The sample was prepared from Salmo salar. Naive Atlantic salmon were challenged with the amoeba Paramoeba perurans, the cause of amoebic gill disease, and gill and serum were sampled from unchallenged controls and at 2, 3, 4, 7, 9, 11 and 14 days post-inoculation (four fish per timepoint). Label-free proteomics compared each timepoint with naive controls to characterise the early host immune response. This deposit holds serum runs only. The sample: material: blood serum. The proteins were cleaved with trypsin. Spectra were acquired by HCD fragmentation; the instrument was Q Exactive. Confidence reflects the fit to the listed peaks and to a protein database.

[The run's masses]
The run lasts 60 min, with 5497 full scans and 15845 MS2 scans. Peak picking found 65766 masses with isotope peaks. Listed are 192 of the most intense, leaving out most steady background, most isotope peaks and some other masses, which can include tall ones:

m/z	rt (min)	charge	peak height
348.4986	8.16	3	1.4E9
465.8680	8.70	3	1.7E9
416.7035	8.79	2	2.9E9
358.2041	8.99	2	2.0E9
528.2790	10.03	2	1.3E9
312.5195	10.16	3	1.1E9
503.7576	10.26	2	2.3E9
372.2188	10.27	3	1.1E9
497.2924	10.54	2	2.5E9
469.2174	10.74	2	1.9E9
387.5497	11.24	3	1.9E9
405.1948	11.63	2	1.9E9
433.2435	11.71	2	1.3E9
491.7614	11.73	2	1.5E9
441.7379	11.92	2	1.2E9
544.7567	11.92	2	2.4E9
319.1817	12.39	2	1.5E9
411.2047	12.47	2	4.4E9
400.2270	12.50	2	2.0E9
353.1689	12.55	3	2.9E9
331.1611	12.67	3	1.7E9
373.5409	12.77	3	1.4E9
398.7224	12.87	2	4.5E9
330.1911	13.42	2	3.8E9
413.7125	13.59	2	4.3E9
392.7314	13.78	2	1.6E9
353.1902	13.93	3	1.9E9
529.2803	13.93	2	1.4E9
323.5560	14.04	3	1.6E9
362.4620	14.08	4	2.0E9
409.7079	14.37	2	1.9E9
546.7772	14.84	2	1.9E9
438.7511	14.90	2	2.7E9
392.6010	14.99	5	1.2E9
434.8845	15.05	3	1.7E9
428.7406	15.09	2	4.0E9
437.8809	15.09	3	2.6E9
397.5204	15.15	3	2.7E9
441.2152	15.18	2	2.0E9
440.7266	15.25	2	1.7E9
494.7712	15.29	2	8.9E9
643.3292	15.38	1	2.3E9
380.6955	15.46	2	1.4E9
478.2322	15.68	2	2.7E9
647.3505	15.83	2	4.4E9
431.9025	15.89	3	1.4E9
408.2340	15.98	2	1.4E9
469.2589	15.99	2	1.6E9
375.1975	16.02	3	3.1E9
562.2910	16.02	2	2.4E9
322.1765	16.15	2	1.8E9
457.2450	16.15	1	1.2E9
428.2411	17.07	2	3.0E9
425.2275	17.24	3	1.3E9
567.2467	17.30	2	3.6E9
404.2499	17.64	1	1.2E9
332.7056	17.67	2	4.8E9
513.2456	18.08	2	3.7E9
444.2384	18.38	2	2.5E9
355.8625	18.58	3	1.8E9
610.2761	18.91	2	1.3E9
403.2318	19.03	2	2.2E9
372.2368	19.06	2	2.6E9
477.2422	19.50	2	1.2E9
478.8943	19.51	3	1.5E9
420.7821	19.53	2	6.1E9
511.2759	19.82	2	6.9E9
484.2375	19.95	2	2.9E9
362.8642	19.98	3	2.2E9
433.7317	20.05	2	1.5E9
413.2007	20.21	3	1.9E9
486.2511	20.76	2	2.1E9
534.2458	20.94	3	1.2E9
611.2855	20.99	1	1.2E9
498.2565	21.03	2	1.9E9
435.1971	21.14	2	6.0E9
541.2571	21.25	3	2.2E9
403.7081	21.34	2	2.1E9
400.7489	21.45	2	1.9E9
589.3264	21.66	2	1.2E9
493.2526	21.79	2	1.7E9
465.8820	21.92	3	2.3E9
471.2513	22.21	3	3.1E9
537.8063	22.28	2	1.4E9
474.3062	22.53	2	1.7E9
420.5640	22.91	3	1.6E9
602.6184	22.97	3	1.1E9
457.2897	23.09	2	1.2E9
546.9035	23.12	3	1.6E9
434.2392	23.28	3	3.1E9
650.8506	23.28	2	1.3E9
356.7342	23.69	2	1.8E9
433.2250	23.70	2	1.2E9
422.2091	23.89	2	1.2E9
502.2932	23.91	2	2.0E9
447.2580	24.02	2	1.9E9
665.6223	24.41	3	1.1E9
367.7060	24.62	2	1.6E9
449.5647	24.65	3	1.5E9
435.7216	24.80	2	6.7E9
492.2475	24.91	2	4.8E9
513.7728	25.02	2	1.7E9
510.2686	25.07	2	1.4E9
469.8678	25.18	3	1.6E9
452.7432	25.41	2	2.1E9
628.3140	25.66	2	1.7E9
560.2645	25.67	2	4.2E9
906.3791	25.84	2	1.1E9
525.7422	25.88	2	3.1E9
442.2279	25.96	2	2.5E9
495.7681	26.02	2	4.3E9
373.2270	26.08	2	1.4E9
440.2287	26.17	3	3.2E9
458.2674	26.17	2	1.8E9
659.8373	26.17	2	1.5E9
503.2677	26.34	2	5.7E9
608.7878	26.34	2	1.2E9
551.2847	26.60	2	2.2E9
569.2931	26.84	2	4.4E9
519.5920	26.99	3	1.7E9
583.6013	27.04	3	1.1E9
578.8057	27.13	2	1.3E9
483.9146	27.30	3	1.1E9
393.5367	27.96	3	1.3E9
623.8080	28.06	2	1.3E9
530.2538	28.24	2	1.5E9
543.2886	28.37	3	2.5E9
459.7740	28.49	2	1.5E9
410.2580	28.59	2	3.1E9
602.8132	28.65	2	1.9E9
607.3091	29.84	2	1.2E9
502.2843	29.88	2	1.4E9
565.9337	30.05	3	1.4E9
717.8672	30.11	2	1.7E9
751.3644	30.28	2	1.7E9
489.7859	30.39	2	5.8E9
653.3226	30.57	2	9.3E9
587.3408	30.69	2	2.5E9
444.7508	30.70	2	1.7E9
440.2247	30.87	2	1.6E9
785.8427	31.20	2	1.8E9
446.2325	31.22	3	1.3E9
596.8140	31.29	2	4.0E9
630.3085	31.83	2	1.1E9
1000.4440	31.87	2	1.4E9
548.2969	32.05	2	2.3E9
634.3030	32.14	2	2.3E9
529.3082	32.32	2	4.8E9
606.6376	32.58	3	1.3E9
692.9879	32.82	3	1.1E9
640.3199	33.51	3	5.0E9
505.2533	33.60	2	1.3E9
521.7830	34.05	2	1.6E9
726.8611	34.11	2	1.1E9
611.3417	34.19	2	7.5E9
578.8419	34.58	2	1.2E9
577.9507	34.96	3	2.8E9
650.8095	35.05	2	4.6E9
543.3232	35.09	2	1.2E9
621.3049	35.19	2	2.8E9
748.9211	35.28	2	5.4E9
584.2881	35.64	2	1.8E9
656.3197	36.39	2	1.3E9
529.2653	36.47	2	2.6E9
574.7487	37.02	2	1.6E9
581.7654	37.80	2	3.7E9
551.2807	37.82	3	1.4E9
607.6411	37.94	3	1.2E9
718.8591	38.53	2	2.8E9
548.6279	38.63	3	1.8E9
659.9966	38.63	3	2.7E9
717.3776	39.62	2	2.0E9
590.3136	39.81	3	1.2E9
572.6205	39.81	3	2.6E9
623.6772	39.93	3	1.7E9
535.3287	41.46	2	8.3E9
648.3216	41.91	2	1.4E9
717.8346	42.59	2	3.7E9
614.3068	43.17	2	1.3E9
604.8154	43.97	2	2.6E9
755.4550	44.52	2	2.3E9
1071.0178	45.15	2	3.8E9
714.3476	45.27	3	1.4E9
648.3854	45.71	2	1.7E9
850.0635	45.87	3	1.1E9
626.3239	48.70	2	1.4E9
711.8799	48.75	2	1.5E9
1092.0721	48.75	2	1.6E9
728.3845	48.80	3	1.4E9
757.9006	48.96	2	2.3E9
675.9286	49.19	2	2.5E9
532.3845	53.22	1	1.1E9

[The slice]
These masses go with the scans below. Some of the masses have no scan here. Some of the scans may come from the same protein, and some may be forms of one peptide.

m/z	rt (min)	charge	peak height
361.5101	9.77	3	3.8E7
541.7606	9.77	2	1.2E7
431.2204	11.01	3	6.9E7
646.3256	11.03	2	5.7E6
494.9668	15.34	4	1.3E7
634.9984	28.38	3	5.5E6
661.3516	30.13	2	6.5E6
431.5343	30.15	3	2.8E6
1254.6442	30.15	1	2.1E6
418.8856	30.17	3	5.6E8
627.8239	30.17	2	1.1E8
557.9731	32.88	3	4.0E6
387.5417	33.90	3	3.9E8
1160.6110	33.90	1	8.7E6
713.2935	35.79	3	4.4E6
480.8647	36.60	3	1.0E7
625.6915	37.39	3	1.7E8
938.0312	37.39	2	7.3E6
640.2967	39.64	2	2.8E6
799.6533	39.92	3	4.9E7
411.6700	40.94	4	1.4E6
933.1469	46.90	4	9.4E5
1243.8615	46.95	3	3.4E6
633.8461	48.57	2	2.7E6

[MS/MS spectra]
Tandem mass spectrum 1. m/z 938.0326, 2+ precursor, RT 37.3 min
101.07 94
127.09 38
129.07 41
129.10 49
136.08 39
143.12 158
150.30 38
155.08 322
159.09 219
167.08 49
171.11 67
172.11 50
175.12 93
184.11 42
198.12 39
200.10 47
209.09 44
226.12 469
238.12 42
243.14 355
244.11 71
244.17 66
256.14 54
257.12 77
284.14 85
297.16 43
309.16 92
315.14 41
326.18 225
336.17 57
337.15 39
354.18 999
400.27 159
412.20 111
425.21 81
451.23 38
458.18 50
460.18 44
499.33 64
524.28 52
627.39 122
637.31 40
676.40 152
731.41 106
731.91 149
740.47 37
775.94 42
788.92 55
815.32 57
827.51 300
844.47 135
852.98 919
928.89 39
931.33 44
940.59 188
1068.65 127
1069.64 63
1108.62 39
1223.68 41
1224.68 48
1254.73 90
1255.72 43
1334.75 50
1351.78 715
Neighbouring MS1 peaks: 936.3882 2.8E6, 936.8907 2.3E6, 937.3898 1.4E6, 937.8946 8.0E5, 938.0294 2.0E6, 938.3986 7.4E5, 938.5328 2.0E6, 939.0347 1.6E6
Fragment matches: 101.07 [imm Q], 127.09 [internal PG-CO], 129.07 [internal GA], 129.10 [y1-H2O], 143.12 [a2], 155.08 [internal PG], 159.09 [imm W], 171.11 [b2], 172.11 [internal AQ-CO], 198.12 [internal QP-CO], 200.10 [internal AQ], 226.12 [internal QP], 244.17 [y2], 256.14 [internal PW-CO], 257.12 [internal GAQ], 284.14 [internal PW], 297.16 [internal AQP], 315.14 [internal WQ], 354.18 [internal PGAQ], 400.27 [y3], 412.20 [internal QPW], 451.23 [internal PGAQP], 499.33 [y4], 524.28 [b6], 627.39 [y5], 637.31 [internal PGAQPW], 676.40 [y11++], 731.91 [y12-NH3++], 740.47 [y6], 775.94 [y13++], 827.51 [y7], 844.47 [y15-NH3++], 852.98 [y15++], 940.59 [y8], 1068.65 [y9], 1254.73 [y10], 1334.75 [y11-NH3], 1351.78 [y11]
Possible peptides:
#1 AVPGAQPWQLSLQVRPK - 99%
Source protein: trypsin (habp2, A0A1S3N3C0)

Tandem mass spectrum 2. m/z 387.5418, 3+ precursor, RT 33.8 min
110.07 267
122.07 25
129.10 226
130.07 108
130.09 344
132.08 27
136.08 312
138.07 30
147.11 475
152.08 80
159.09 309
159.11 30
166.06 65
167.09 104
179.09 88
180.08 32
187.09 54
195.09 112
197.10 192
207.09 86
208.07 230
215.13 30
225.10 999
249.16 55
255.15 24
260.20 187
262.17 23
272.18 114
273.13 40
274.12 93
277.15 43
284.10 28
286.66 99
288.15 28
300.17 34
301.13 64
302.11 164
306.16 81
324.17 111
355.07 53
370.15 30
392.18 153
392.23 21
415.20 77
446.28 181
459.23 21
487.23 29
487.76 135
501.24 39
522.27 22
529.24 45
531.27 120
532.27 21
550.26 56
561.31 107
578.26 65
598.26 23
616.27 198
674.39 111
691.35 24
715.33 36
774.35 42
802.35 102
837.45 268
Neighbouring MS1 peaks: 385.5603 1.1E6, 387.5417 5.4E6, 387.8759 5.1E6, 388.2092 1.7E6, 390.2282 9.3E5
Fragment matches: 110.07 [imm H], 129.10 [y1-H2O], 130.09 [y1-NH3], 136.08 [imm Y], 147.11 [y1], 159.09 [imm W], 159.11 [a2], 197.10 [internal SH-CO], 207.09 [internal SH-H2O], 215.13 [y3-NH3++], 225.10 [internal SH], 249.16 [internal YL-CO], 260.20 [y2], 272.18 [internal WI-CO], 273.13 [internal HY-CO], 274.12 [internal DW-CO], 277.15 [internal YL], 300.17 [internal WI], 301.13 [internal HY], 302.11 [internal DW], 306.16 [b3-H2O], 324.17 [b3], 392.18 [internal YLD], 415.20 [internal LDW], 446.28 [y3], 459.23 [a4], 487.23 [b4], 487.76 [y7++], 501.24 [internal SHYL], 522.27 [y8-H2O++], 529.24 [internal HYLD], 531.27 [y8++], 561.31 [y4], 578.26 [internal YLDW], 674.39 [y5], 837.45 [y6]
Possible peptides:
#1 VSHYLDWIK - 99%
Source protein: trypsin (habp2, A0A1S3N3C0)

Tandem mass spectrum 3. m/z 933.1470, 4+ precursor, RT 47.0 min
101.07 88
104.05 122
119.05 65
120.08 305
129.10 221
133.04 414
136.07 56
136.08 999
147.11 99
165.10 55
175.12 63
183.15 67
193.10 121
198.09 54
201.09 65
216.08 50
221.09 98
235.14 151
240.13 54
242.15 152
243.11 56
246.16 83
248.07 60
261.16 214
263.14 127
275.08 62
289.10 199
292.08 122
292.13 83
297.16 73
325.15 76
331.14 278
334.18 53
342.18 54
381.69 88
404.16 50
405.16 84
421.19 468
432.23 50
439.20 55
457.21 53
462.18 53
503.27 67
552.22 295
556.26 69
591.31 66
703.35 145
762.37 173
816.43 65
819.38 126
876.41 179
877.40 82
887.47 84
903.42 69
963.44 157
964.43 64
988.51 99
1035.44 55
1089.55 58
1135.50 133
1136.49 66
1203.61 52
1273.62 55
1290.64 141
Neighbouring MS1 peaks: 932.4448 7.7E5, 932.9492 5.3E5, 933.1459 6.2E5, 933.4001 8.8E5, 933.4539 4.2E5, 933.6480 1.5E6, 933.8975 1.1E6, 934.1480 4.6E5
Fragment matches: 101.07 [imm Q], 104.05 [imm M], 120.08 [imm F], 129.10 [y1-H2O], 133.04 [imm C(cam)], 136.08 [imm Y], 147.11 [y1], 193.10 [internal YG-CO], 221.09 [internal YG], 235.14 [a2], 242.15 [internal LQ], 243.11 [internal QGG], 248.07 [internal SC[Carbamidomethyl]], 261.16 [y2], 263.14 [b2], 275.08 [internal C[Carbamidomethyl]N], 289.10 [internal C[Carbamidomethyl]Q], 292.08 [internal MC[Carbamidomethyl]], 292.13 [internal AGY], 334.18 [internal GYL], 381.69 [y6++], 404.16 [y3-NH3], 405.16 [internal LMC[Carbamidomethyl]], 421.19 [y3], 552.22 [y4], 591.31 [b6], 762.37 [y6], 819.38 [y7], 876.41 [y8], 903.42 [b9-H2O], 963.44 [y9], 1035.44 [b10-NH3], 1135.50 [y11]
Possible peptides:
#1 VYGSAIDNTMFC[Carbamidomethyl]AGYLQGGVDSC[Carbamidomethyl]QGDSGGPLMC[Carbamidomethyl]NK - 90%
Source protein: trypsin (habp2, A0A1S3N3C0)

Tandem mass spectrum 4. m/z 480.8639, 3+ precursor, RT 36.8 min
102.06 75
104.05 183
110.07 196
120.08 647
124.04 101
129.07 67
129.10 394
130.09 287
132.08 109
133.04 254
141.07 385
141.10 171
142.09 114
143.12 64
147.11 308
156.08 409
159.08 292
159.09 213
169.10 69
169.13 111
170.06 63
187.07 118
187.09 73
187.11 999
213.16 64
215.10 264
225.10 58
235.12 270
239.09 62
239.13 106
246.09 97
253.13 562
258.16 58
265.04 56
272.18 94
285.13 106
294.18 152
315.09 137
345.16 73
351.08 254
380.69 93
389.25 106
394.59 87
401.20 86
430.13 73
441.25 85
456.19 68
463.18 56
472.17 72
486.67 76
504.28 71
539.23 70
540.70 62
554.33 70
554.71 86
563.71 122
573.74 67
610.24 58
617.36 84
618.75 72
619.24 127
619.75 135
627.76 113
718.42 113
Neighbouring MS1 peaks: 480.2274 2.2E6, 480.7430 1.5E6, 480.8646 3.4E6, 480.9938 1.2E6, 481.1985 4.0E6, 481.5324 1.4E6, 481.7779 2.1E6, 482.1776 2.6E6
Fragment matches: none
Possible peptides: no peptide assigned

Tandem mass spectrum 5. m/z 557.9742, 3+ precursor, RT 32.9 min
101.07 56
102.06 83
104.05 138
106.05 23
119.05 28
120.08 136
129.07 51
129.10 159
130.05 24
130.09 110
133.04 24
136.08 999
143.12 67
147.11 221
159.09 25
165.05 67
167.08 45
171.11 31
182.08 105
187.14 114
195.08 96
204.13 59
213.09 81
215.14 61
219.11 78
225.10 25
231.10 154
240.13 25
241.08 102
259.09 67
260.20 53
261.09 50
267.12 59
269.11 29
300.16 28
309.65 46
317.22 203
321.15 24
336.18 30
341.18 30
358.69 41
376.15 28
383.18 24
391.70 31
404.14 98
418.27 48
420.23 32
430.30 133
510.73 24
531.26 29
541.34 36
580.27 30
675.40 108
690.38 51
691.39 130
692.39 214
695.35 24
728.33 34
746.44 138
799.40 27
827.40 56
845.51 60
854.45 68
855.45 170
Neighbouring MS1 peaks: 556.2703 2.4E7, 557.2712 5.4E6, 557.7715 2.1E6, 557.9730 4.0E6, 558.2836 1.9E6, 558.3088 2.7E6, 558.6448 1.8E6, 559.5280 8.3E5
Fragment matches: 101.07 [imm Q], 104.05 [imm M], 129.10 [y1-H2O], 130.09 [y1-NH3], 147.11 [y1], 204.13 [y2], 317.22 [y3], 341.18 [b3], 418.27 [y4], 675.40 [y7], 728.33 [b6], 746.44 [y8], 827.40 [b7], 845.51 [y9]
Possible peptides:
#1 PKDQMQVVAGSLTLGK - 98%
Source protein: trypsin (habp2, A0A1S3N3C0)

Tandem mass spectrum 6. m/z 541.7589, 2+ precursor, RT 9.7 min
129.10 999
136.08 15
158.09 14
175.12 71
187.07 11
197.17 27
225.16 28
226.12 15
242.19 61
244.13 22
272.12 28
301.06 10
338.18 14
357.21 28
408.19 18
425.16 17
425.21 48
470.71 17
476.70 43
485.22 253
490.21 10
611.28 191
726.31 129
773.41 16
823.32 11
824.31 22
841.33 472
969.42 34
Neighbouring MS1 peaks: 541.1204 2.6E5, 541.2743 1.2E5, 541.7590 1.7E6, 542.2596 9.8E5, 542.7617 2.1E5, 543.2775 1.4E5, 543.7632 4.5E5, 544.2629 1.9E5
Fragment matches: 136.08 [imm Y], 158.09 [y1-NH3], 175.12 [y1], 187.07 [internal GE], 225.16 [b2-NH3], 242.19 [b2], 244.13 [internal KD], 338.18 [y2], 357.21 [b3], 408.19 [y3-NH3], 425.21 [y3], 476.70 [y8-NH3++], 485.22 [y8++], 611.28 [y5], 726.31 [y6], 823.32 [y7-H2O], 824.31 [y7-NH3], 841.33 [y7], 969.42 [y8]
Possible peptides:
#1 LKDDGESYR - 99%
Source protein: trypsin (habp2, A0A1S3N3C0)

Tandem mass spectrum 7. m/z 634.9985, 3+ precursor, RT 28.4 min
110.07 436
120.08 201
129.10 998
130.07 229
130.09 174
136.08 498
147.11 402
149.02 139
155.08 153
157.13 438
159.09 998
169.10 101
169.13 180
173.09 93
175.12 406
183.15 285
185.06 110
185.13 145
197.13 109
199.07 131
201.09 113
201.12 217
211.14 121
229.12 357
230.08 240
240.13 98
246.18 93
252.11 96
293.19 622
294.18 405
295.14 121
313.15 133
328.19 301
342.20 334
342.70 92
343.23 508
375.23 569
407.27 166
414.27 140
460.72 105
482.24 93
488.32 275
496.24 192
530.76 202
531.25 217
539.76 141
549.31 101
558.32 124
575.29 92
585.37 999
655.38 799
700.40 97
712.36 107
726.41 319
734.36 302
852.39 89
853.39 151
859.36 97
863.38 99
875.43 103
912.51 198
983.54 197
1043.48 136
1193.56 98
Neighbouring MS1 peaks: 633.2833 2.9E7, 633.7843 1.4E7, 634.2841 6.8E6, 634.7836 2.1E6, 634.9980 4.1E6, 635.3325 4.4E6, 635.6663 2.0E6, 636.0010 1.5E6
Fragment matches: 110.07 [imm H], 120.08 [imm F], 129.10 [y1-H2O], 130.09 [y1-NH3], 136.08 [imm Y], 147.11 [y1], 155.08 [internal PG], 159.09 [imm W], 169.10 [internal AP], 169.13 [internal PV-CO], 197.13 [internal PV], 246.18 [y2], 313.15 [internal APGS], 328.19 [y7++], 343.23 [y3], 414.27 [y4], 460.72 [b7++], 496.24 [b8++], 530.76 [b9-H2O++], 531.25 [b9-NH3++], 539.76 [b9++], 558.32 [y6], 655.38 [y7], 726.41 [y8], 734.36 [b6], 912.51 [y10], 983.54 [y11]
Possible peptides:
#1 KAYFSHWASVAPGSAPVK - 99%
Source protein: Hemoglobin subunit alpha-4 (HBA4, B5XD73) (or a close relative)

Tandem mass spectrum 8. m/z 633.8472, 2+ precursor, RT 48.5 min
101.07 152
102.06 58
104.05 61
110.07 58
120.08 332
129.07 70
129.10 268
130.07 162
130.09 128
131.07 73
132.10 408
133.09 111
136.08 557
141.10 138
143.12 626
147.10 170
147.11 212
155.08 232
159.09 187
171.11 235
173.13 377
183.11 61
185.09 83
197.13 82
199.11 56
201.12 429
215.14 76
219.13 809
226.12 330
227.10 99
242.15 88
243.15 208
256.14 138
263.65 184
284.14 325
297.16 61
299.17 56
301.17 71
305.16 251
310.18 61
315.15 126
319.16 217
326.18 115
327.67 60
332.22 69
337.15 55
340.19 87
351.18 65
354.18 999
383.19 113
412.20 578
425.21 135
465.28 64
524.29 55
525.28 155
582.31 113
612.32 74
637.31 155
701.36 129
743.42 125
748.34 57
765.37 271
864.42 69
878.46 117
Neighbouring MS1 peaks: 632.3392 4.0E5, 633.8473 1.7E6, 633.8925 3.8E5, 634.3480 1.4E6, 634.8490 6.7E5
Compared with scan 1, this peptide measures about 608.37 Da lighter. Shared peaks include that scan's b2 and b6. Shifted by that mass: scan 1's y6 to 132.10 (y1 here), y7 to 219.13 (y2 here), y8 to 332.22 (y3 here), y11 to 743.42 (y6 here).
Fragment matches: 101.07 [imm Q], 132.10 [y1], 143.12 [a2], 159.09 [imm W], 171.11 [b2], 201.12 [y2-H2O], 219.13 [y2], 226.12 [internal PGA], 297.16 [internal AQP], 332.22 [y3], 354.18 [internal PGAQ], 412.20 [internal QPW], 524.29 [b6], 525.28 [internal PWQL], 612.32 [internal PWQLS], 637.31 [internal PGAQPW], 743.42 [y6]
Possible peptides:
#1 AVPGAQPWQLSL - 70%
Source protein: trypsin (habp2, A0A1S3N3C0), if the peptide is right

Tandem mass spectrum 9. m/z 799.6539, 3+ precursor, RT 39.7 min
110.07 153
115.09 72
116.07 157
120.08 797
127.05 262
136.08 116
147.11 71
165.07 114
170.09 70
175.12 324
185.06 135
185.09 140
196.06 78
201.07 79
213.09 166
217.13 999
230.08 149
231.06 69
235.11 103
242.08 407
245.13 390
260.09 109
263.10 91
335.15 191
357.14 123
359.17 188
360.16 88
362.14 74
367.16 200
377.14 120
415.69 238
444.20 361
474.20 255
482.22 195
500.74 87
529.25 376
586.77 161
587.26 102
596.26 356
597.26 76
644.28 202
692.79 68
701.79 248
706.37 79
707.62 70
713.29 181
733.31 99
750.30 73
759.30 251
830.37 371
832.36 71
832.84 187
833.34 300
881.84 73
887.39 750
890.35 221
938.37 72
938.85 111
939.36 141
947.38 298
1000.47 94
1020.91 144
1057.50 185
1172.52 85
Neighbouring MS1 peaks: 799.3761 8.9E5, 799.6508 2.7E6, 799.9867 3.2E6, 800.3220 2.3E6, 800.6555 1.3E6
Fragment matches: 110.07 [imm H], 120.08 [imm F], 127.05 [b2-H2O], 175.12 [y1], 185.09 [internal DP-CO], 213.09 [internal DP], 217.13 [internal PF-CO], 230.08 [internal ND], 231.06 [internal DD], 235.11 [internal DF-CO], 242.08 [b3-H2O], 245.13 [internal PF], 260.09 [b3], 263.10 [internal DF], 335.15 [y2], 357.14 [b4], 359.17 [internal PFN], 367.16 [y5++], 377.14 [internal FND], 415.69 [y6++], 444.20 [y7++], 474.20 [internal DPFN], 482.22 [y3], 500.74 [y8++], 529.25 [y9++], 586.77 [y10++], 596.26 [y4], 644.28 [y11++], 692.79 [y12-H2O++], 701.79 [y12++], 713.29 [y18+++], 733.31 [y5], 750.30 [y13-H2O++], 759.30 [y13++], 830.37 [y6], 832.84 [y14++], 833.34 [y14++ isotope], 881.84 [y15-NH3++], 887.39 [y7], 890.35 [y15++], 938.37 [y16-H2O++], 938.85 [y16-NH3++], 947.38 [y16++], 1000.47 [y8], 1020.91 [y17++], 1057.50 [y9], 1172.52 [y10]
Possible peptides:
#1 GSDPFNDFDDDDGLGPHNFC[Carbamidomethyl]R - 99%
Source protein: trypsin (habp2, A0A1S3N3C0)

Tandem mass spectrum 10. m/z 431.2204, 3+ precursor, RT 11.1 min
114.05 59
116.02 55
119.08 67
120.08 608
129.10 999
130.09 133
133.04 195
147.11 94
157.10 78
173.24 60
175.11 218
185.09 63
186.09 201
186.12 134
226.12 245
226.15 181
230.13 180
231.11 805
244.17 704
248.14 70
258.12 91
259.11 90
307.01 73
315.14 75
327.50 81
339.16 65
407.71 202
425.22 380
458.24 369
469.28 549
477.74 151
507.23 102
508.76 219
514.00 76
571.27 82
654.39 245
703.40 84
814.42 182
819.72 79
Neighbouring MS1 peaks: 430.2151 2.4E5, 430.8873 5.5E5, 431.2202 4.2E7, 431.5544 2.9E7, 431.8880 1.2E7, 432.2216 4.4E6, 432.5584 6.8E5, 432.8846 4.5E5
Fragment matches: 120.08 [imm F], 129.10 [y1-H2O], 130.09 [y1-NH3], 133.04 [imm C(cam)], 147.11 [y1], 186.12 [internal GK], 226.12 [internal PQ], 226.15 [y2-H2O], 244.17 [y2], 248.14 [a2], 258.12 [b2-H2O], 259.11 [b2-NH3], 407.71 [y7++], 425.22 [precursor-H2O+++], 458.24 [y8++], 469.28 [y4], 508.76 [y9++], 654.39 [y6], 814.42 [y7]
Possible peptides:
#1 QFTTC[Carbamidomethyl]GKPQPK - 99%
Source protein: trypsin (habp2, A0A1S3N3C0)

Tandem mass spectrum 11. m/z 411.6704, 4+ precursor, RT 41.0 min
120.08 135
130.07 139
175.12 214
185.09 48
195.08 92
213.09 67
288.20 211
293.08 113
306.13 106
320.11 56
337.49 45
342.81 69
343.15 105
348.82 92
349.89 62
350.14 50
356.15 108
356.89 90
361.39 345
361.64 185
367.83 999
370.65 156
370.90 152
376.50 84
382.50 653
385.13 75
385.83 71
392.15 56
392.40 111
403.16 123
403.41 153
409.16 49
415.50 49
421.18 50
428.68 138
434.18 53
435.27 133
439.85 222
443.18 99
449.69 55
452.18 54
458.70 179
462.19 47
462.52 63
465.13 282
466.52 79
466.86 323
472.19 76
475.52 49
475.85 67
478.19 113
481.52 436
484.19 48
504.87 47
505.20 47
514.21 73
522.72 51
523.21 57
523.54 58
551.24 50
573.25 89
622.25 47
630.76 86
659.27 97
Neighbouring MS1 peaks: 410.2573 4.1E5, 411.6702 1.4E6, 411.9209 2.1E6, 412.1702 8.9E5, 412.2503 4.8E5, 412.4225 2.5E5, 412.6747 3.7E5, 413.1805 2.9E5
Fragment matches: none
Possible peptides: none found

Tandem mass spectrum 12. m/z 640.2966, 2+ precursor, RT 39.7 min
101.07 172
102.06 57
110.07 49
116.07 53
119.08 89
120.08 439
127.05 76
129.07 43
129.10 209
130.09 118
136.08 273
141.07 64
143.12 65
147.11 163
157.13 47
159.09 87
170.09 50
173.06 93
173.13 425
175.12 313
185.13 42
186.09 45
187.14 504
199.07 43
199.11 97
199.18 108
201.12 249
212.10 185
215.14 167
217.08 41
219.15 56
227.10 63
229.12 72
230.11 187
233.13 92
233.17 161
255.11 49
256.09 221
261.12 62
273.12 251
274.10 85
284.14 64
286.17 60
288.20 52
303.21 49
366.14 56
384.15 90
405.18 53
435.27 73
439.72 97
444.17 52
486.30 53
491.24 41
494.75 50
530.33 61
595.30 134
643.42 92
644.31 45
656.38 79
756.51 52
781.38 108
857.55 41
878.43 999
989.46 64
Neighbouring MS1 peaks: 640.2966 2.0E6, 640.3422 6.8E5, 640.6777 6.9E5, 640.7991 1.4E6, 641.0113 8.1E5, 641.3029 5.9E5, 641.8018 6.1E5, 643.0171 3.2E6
Fragment matches: 101.07 [imm Q], 120.08 [imm F], 159.09 [imm W], 173.06 [b2], 175.12 [y1], 256.09 [b3-H2O], 274.10 [b3], 288.20 [y2], 384.15 [b4-H2O], 435.27 [y3], 439.72 [y6++], 444.17 [internal PWC[Carbamidomethyl]], 595.30 [y4], 781.38 [y5], 878.43 [y6], 989.46 [y7-NH3]
Possible peptides:
#1 GDTQPWC[Carbamidomethyl]FIR - 99%
Source protein: trypsin (habp2, A0A1S3N3C0)

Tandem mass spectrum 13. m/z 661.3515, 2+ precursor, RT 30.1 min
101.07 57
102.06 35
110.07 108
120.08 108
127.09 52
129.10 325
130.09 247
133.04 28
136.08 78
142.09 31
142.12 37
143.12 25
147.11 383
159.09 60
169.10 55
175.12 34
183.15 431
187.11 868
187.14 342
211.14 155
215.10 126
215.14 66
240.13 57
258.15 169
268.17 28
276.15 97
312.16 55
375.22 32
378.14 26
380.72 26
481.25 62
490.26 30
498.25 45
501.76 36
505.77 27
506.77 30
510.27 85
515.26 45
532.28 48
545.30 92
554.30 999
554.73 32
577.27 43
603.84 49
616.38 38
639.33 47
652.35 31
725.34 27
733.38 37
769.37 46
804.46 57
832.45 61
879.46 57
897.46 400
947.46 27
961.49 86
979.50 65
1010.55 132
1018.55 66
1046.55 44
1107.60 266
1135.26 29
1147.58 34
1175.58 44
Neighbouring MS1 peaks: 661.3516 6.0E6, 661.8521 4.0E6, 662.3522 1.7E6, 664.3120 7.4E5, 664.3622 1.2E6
Fragment matches: none
Possible peptides: no confident match

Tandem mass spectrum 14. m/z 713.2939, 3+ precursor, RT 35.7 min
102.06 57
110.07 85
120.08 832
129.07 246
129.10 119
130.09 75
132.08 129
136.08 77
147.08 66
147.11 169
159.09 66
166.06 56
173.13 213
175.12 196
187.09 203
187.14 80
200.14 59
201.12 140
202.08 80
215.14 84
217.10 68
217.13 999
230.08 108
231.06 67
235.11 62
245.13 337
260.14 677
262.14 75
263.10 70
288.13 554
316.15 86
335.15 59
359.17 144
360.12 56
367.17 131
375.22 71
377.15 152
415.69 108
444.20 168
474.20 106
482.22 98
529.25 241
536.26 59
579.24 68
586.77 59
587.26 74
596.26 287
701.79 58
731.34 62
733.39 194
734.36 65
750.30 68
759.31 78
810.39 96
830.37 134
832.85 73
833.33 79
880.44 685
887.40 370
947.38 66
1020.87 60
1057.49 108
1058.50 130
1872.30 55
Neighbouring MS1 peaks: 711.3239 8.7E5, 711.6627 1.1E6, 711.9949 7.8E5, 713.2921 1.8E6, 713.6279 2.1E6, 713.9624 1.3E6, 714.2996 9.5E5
Compared with scan 9, the neutral mass is about 259.08 Da lighter. Recurring here: that scan's y7, y7++, y9++, y10++, y12++, y13++, y14++ and y16++.
Fragment matches: 110.07 [imm H], 120.08 [imm F], 175.12 [y1], 202.08 [internal ND-CO], 217.13 [a2], 230.08 [internal ND], 231.06 [internal DD], 235.11 [internal DF-CO], 245.13 [b2], 263.10 [internal DF], 335.15 [y2], 359.17 [b3], 367.17 [y5++], 377.15 [internal FND], 415.69 [y6++], 444.20 [y7++], 474.20 [b4], 482.22 [y3], 529.25 [y9++], 579.24 [y4-NH3], 586.77 [y10++], 596.26 [y4], 701.79 [y12++], 750.30 [y13-H2O++], 759.31 [y13++], 830.37 [y6], 832.85 [y14++], 887.40 [y7], 947.38 [y16++]
Possible peptides:
#1 PFNDFDDDDGLGPHNFC[Carbamidomethyl]R - 99%
Source protein: trypsin (habp2, A0A1S3N3C0)

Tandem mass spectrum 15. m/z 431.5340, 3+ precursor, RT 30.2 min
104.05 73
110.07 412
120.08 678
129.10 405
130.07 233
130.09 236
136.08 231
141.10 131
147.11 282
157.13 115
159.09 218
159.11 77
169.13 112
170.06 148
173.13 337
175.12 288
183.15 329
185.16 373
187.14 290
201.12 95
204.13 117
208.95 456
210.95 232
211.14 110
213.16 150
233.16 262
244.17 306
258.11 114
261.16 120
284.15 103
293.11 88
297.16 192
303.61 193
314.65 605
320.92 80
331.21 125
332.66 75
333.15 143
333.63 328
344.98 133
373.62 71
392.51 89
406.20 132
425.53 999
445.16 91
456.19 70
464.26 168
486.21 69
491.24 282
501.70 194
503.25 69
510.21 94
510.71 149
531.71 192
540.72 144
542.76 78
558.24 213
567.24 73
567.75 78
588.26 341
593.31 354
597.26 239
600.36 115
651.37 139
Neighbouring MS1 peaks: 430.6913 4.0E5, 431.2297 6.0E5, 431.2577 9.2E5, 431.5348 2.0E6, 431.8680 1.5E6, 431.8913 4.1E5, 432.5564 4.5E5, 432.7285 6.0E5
Fragment matches: 110.07 [imm H], 159.09 [imm W], 175.12 [y1], 185.16 [a2], 213.16 [b2], 314.65 [y5++], 331.21 [y3], 425.53 [precursor-H2O+++], 491.24 [y4], 510.21 [b8++], 531.71 [y8-H2O++], 540.72 [y8++], 588.26 [y9-H2O++], 597.26 [y9++]
Possible peptides:
#1 VLLWDHC[Carbamidomethyl]GVR with a calcium ion in place of two protons (+37.947 Da) (unlocalised) - 90%
Source protein: trypsin (habp2, A0A1S3N3C0)

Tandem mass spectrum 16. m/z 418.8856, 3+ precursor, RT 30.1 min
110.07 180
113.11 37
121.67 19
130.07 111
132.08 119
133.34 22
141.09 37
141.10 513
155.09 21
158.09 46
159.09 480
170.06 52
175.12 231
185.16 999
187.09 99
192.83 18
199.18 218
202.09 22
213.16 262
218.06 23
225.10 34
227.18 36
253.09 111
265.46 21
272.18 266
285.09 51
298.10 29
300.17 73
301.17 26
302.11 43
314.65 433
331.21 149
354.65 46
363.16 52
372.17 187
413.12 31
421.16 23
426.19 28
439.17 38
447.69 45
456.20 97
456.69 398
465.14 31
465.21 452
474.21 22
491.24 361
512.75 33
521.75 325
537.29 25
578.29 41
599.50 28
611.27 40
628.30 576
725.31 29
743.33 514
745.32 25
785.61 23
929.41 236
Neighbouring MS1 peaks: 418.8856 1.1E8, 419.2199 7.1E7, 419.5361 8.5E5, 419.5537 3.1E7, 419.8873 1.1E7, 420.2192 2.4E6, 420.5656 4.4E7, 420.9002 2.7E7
Compared with scan 15, this peptide measures about 37.95 Da lighter. Shared peaks include scan 15's b2, y1, y3, y4 and y5++. Moved by the same mass, divided by the ion's charge: scan 15's y8++ to 521.75, y9++ to 578.29.
Fragment matches: 110.07 [imm H], 158.09 [y1-NH3], 159.09 [imm W], 175.12 [y1], 185.16 [a2], 199.18 [internal LL-CO], 213.16 [b2], 218.06 [internal C[Carbamidomethyl]G], 225.10 [internal DH-CO], 227.18 [internal LL], 253.09 [internal DH], 272.18 [internal LW-CO], 298.10 [internal HC[Carbamidomethyl]], 300.17 [internal LW], 302.11 [internal WD], 314.65 [y5++], 331.21 [y3], 363.16 [y6-H2O++], 372.17 [y6++], 413.12 [internal DHC[Carbamidomethyl]], 439.17 [internal WDH], 456.20 [y7-H2O++], 456.69 [y7-NH3++], 465.21 [y7++], 474.21 [y4-NH3], 491.24 [y4], 512.75 [y8-H2O++], 521.75 [y8++], 578.29 [y9++], 611.27 [y5-NH3], 628.30 [y5], 725.31 [y6-H2O], 743.33 [y6], 929.41 [y7]
Possible peptides:
#1 VLLWDHC[Carbamidomethyl]GVR - 99%
Source protein: trypsin (habp2, A0A1S3N3C0)

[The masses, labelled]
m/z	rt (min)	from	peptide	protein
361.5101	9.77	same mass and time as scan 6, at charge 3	LKDDGESYR	habp2
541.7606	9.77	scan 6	LKDDGESYR	habp2
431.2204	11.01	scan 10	QFTTC[Carbamidomethyl]GKPQPK	habp2
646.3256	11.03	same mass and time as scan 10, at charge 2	QFTTC[Carbamidomethyl]GKPQPK	habp2
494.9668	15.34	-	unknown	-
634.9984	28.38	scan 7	KAYFSHWASVAPGSAPVK	HBA4 (or a close relative)
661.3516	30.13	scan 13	unknown	-
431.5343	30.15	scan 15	VLLWDHC[Carbamidomethyl]GVR with a calcium ion in place of two protons (+37.947 Da) (unlocalised)	habp2
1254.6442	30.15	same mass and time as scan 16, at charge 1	VLLWDHC[Carbamidomethyl]GVR	habp2
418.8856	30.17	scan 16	VLLWDHC[Carbamidomethyl]GVR	habp2
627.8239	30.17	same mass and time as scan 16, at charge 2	VLLWDHC[Carbamidomethyl]GVR	habp2
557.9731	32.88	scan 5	PKDQMQVVAGSLTLGK	habp2
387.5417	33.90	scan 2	VSHYLDWIK	habp2
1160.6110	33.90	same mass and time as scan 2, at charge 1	VSHYLDWIK	habp2
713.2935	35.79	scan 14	PFNDFDDDDGLGPHNFC[Carbamidomethyl]R	habp2
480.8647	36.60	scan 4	unknown	-
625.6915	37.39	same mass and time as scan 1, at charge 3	AVPGAQPWQLSLQVRPK	habp2
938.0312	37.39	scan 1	AVPGAQPWQLSLQVRPK	habp2
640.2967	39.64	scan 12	GDTQPWC[Carbamidomethyl]FIR	habp2
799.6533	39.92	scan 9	GSDPFNDFDDDDGLGPHNFC[Carbamidomethyl]R	habp2
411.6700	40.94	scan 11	unknown	-
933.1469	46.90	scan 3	VYGSAIDNTMFC[Carbamidomethyl]AGYLQGGVDSC[Carbamidomethyl]QGDSGGPLMC[Carbamidomethyl]NK	habp2
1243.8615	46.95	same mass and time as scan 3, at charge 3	VYGSAIDNTMFC[Carbamidomethyl]AGYLQGGVDSC[Carbamidomethyl]QGDSGGPLMC[Carbamidomethyl]NK	habp2
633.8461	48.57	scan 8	AVPGAQPWQLSL (uncertain)	habp2, if the peptide is right

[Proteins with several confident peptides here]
- Scans 1, 2, 3, 5, 6, 9, 10, 12, 14, 15 and 16: 10 peptides of trypsin (habp2, A0A1S3N3C0). These scans cover residues 201-209, 233-253, 257-266, 270-279, 364-374, 386-402, 431-446, 547-581 and 609-617 of its 623 residues. Scan 8 may belong here too.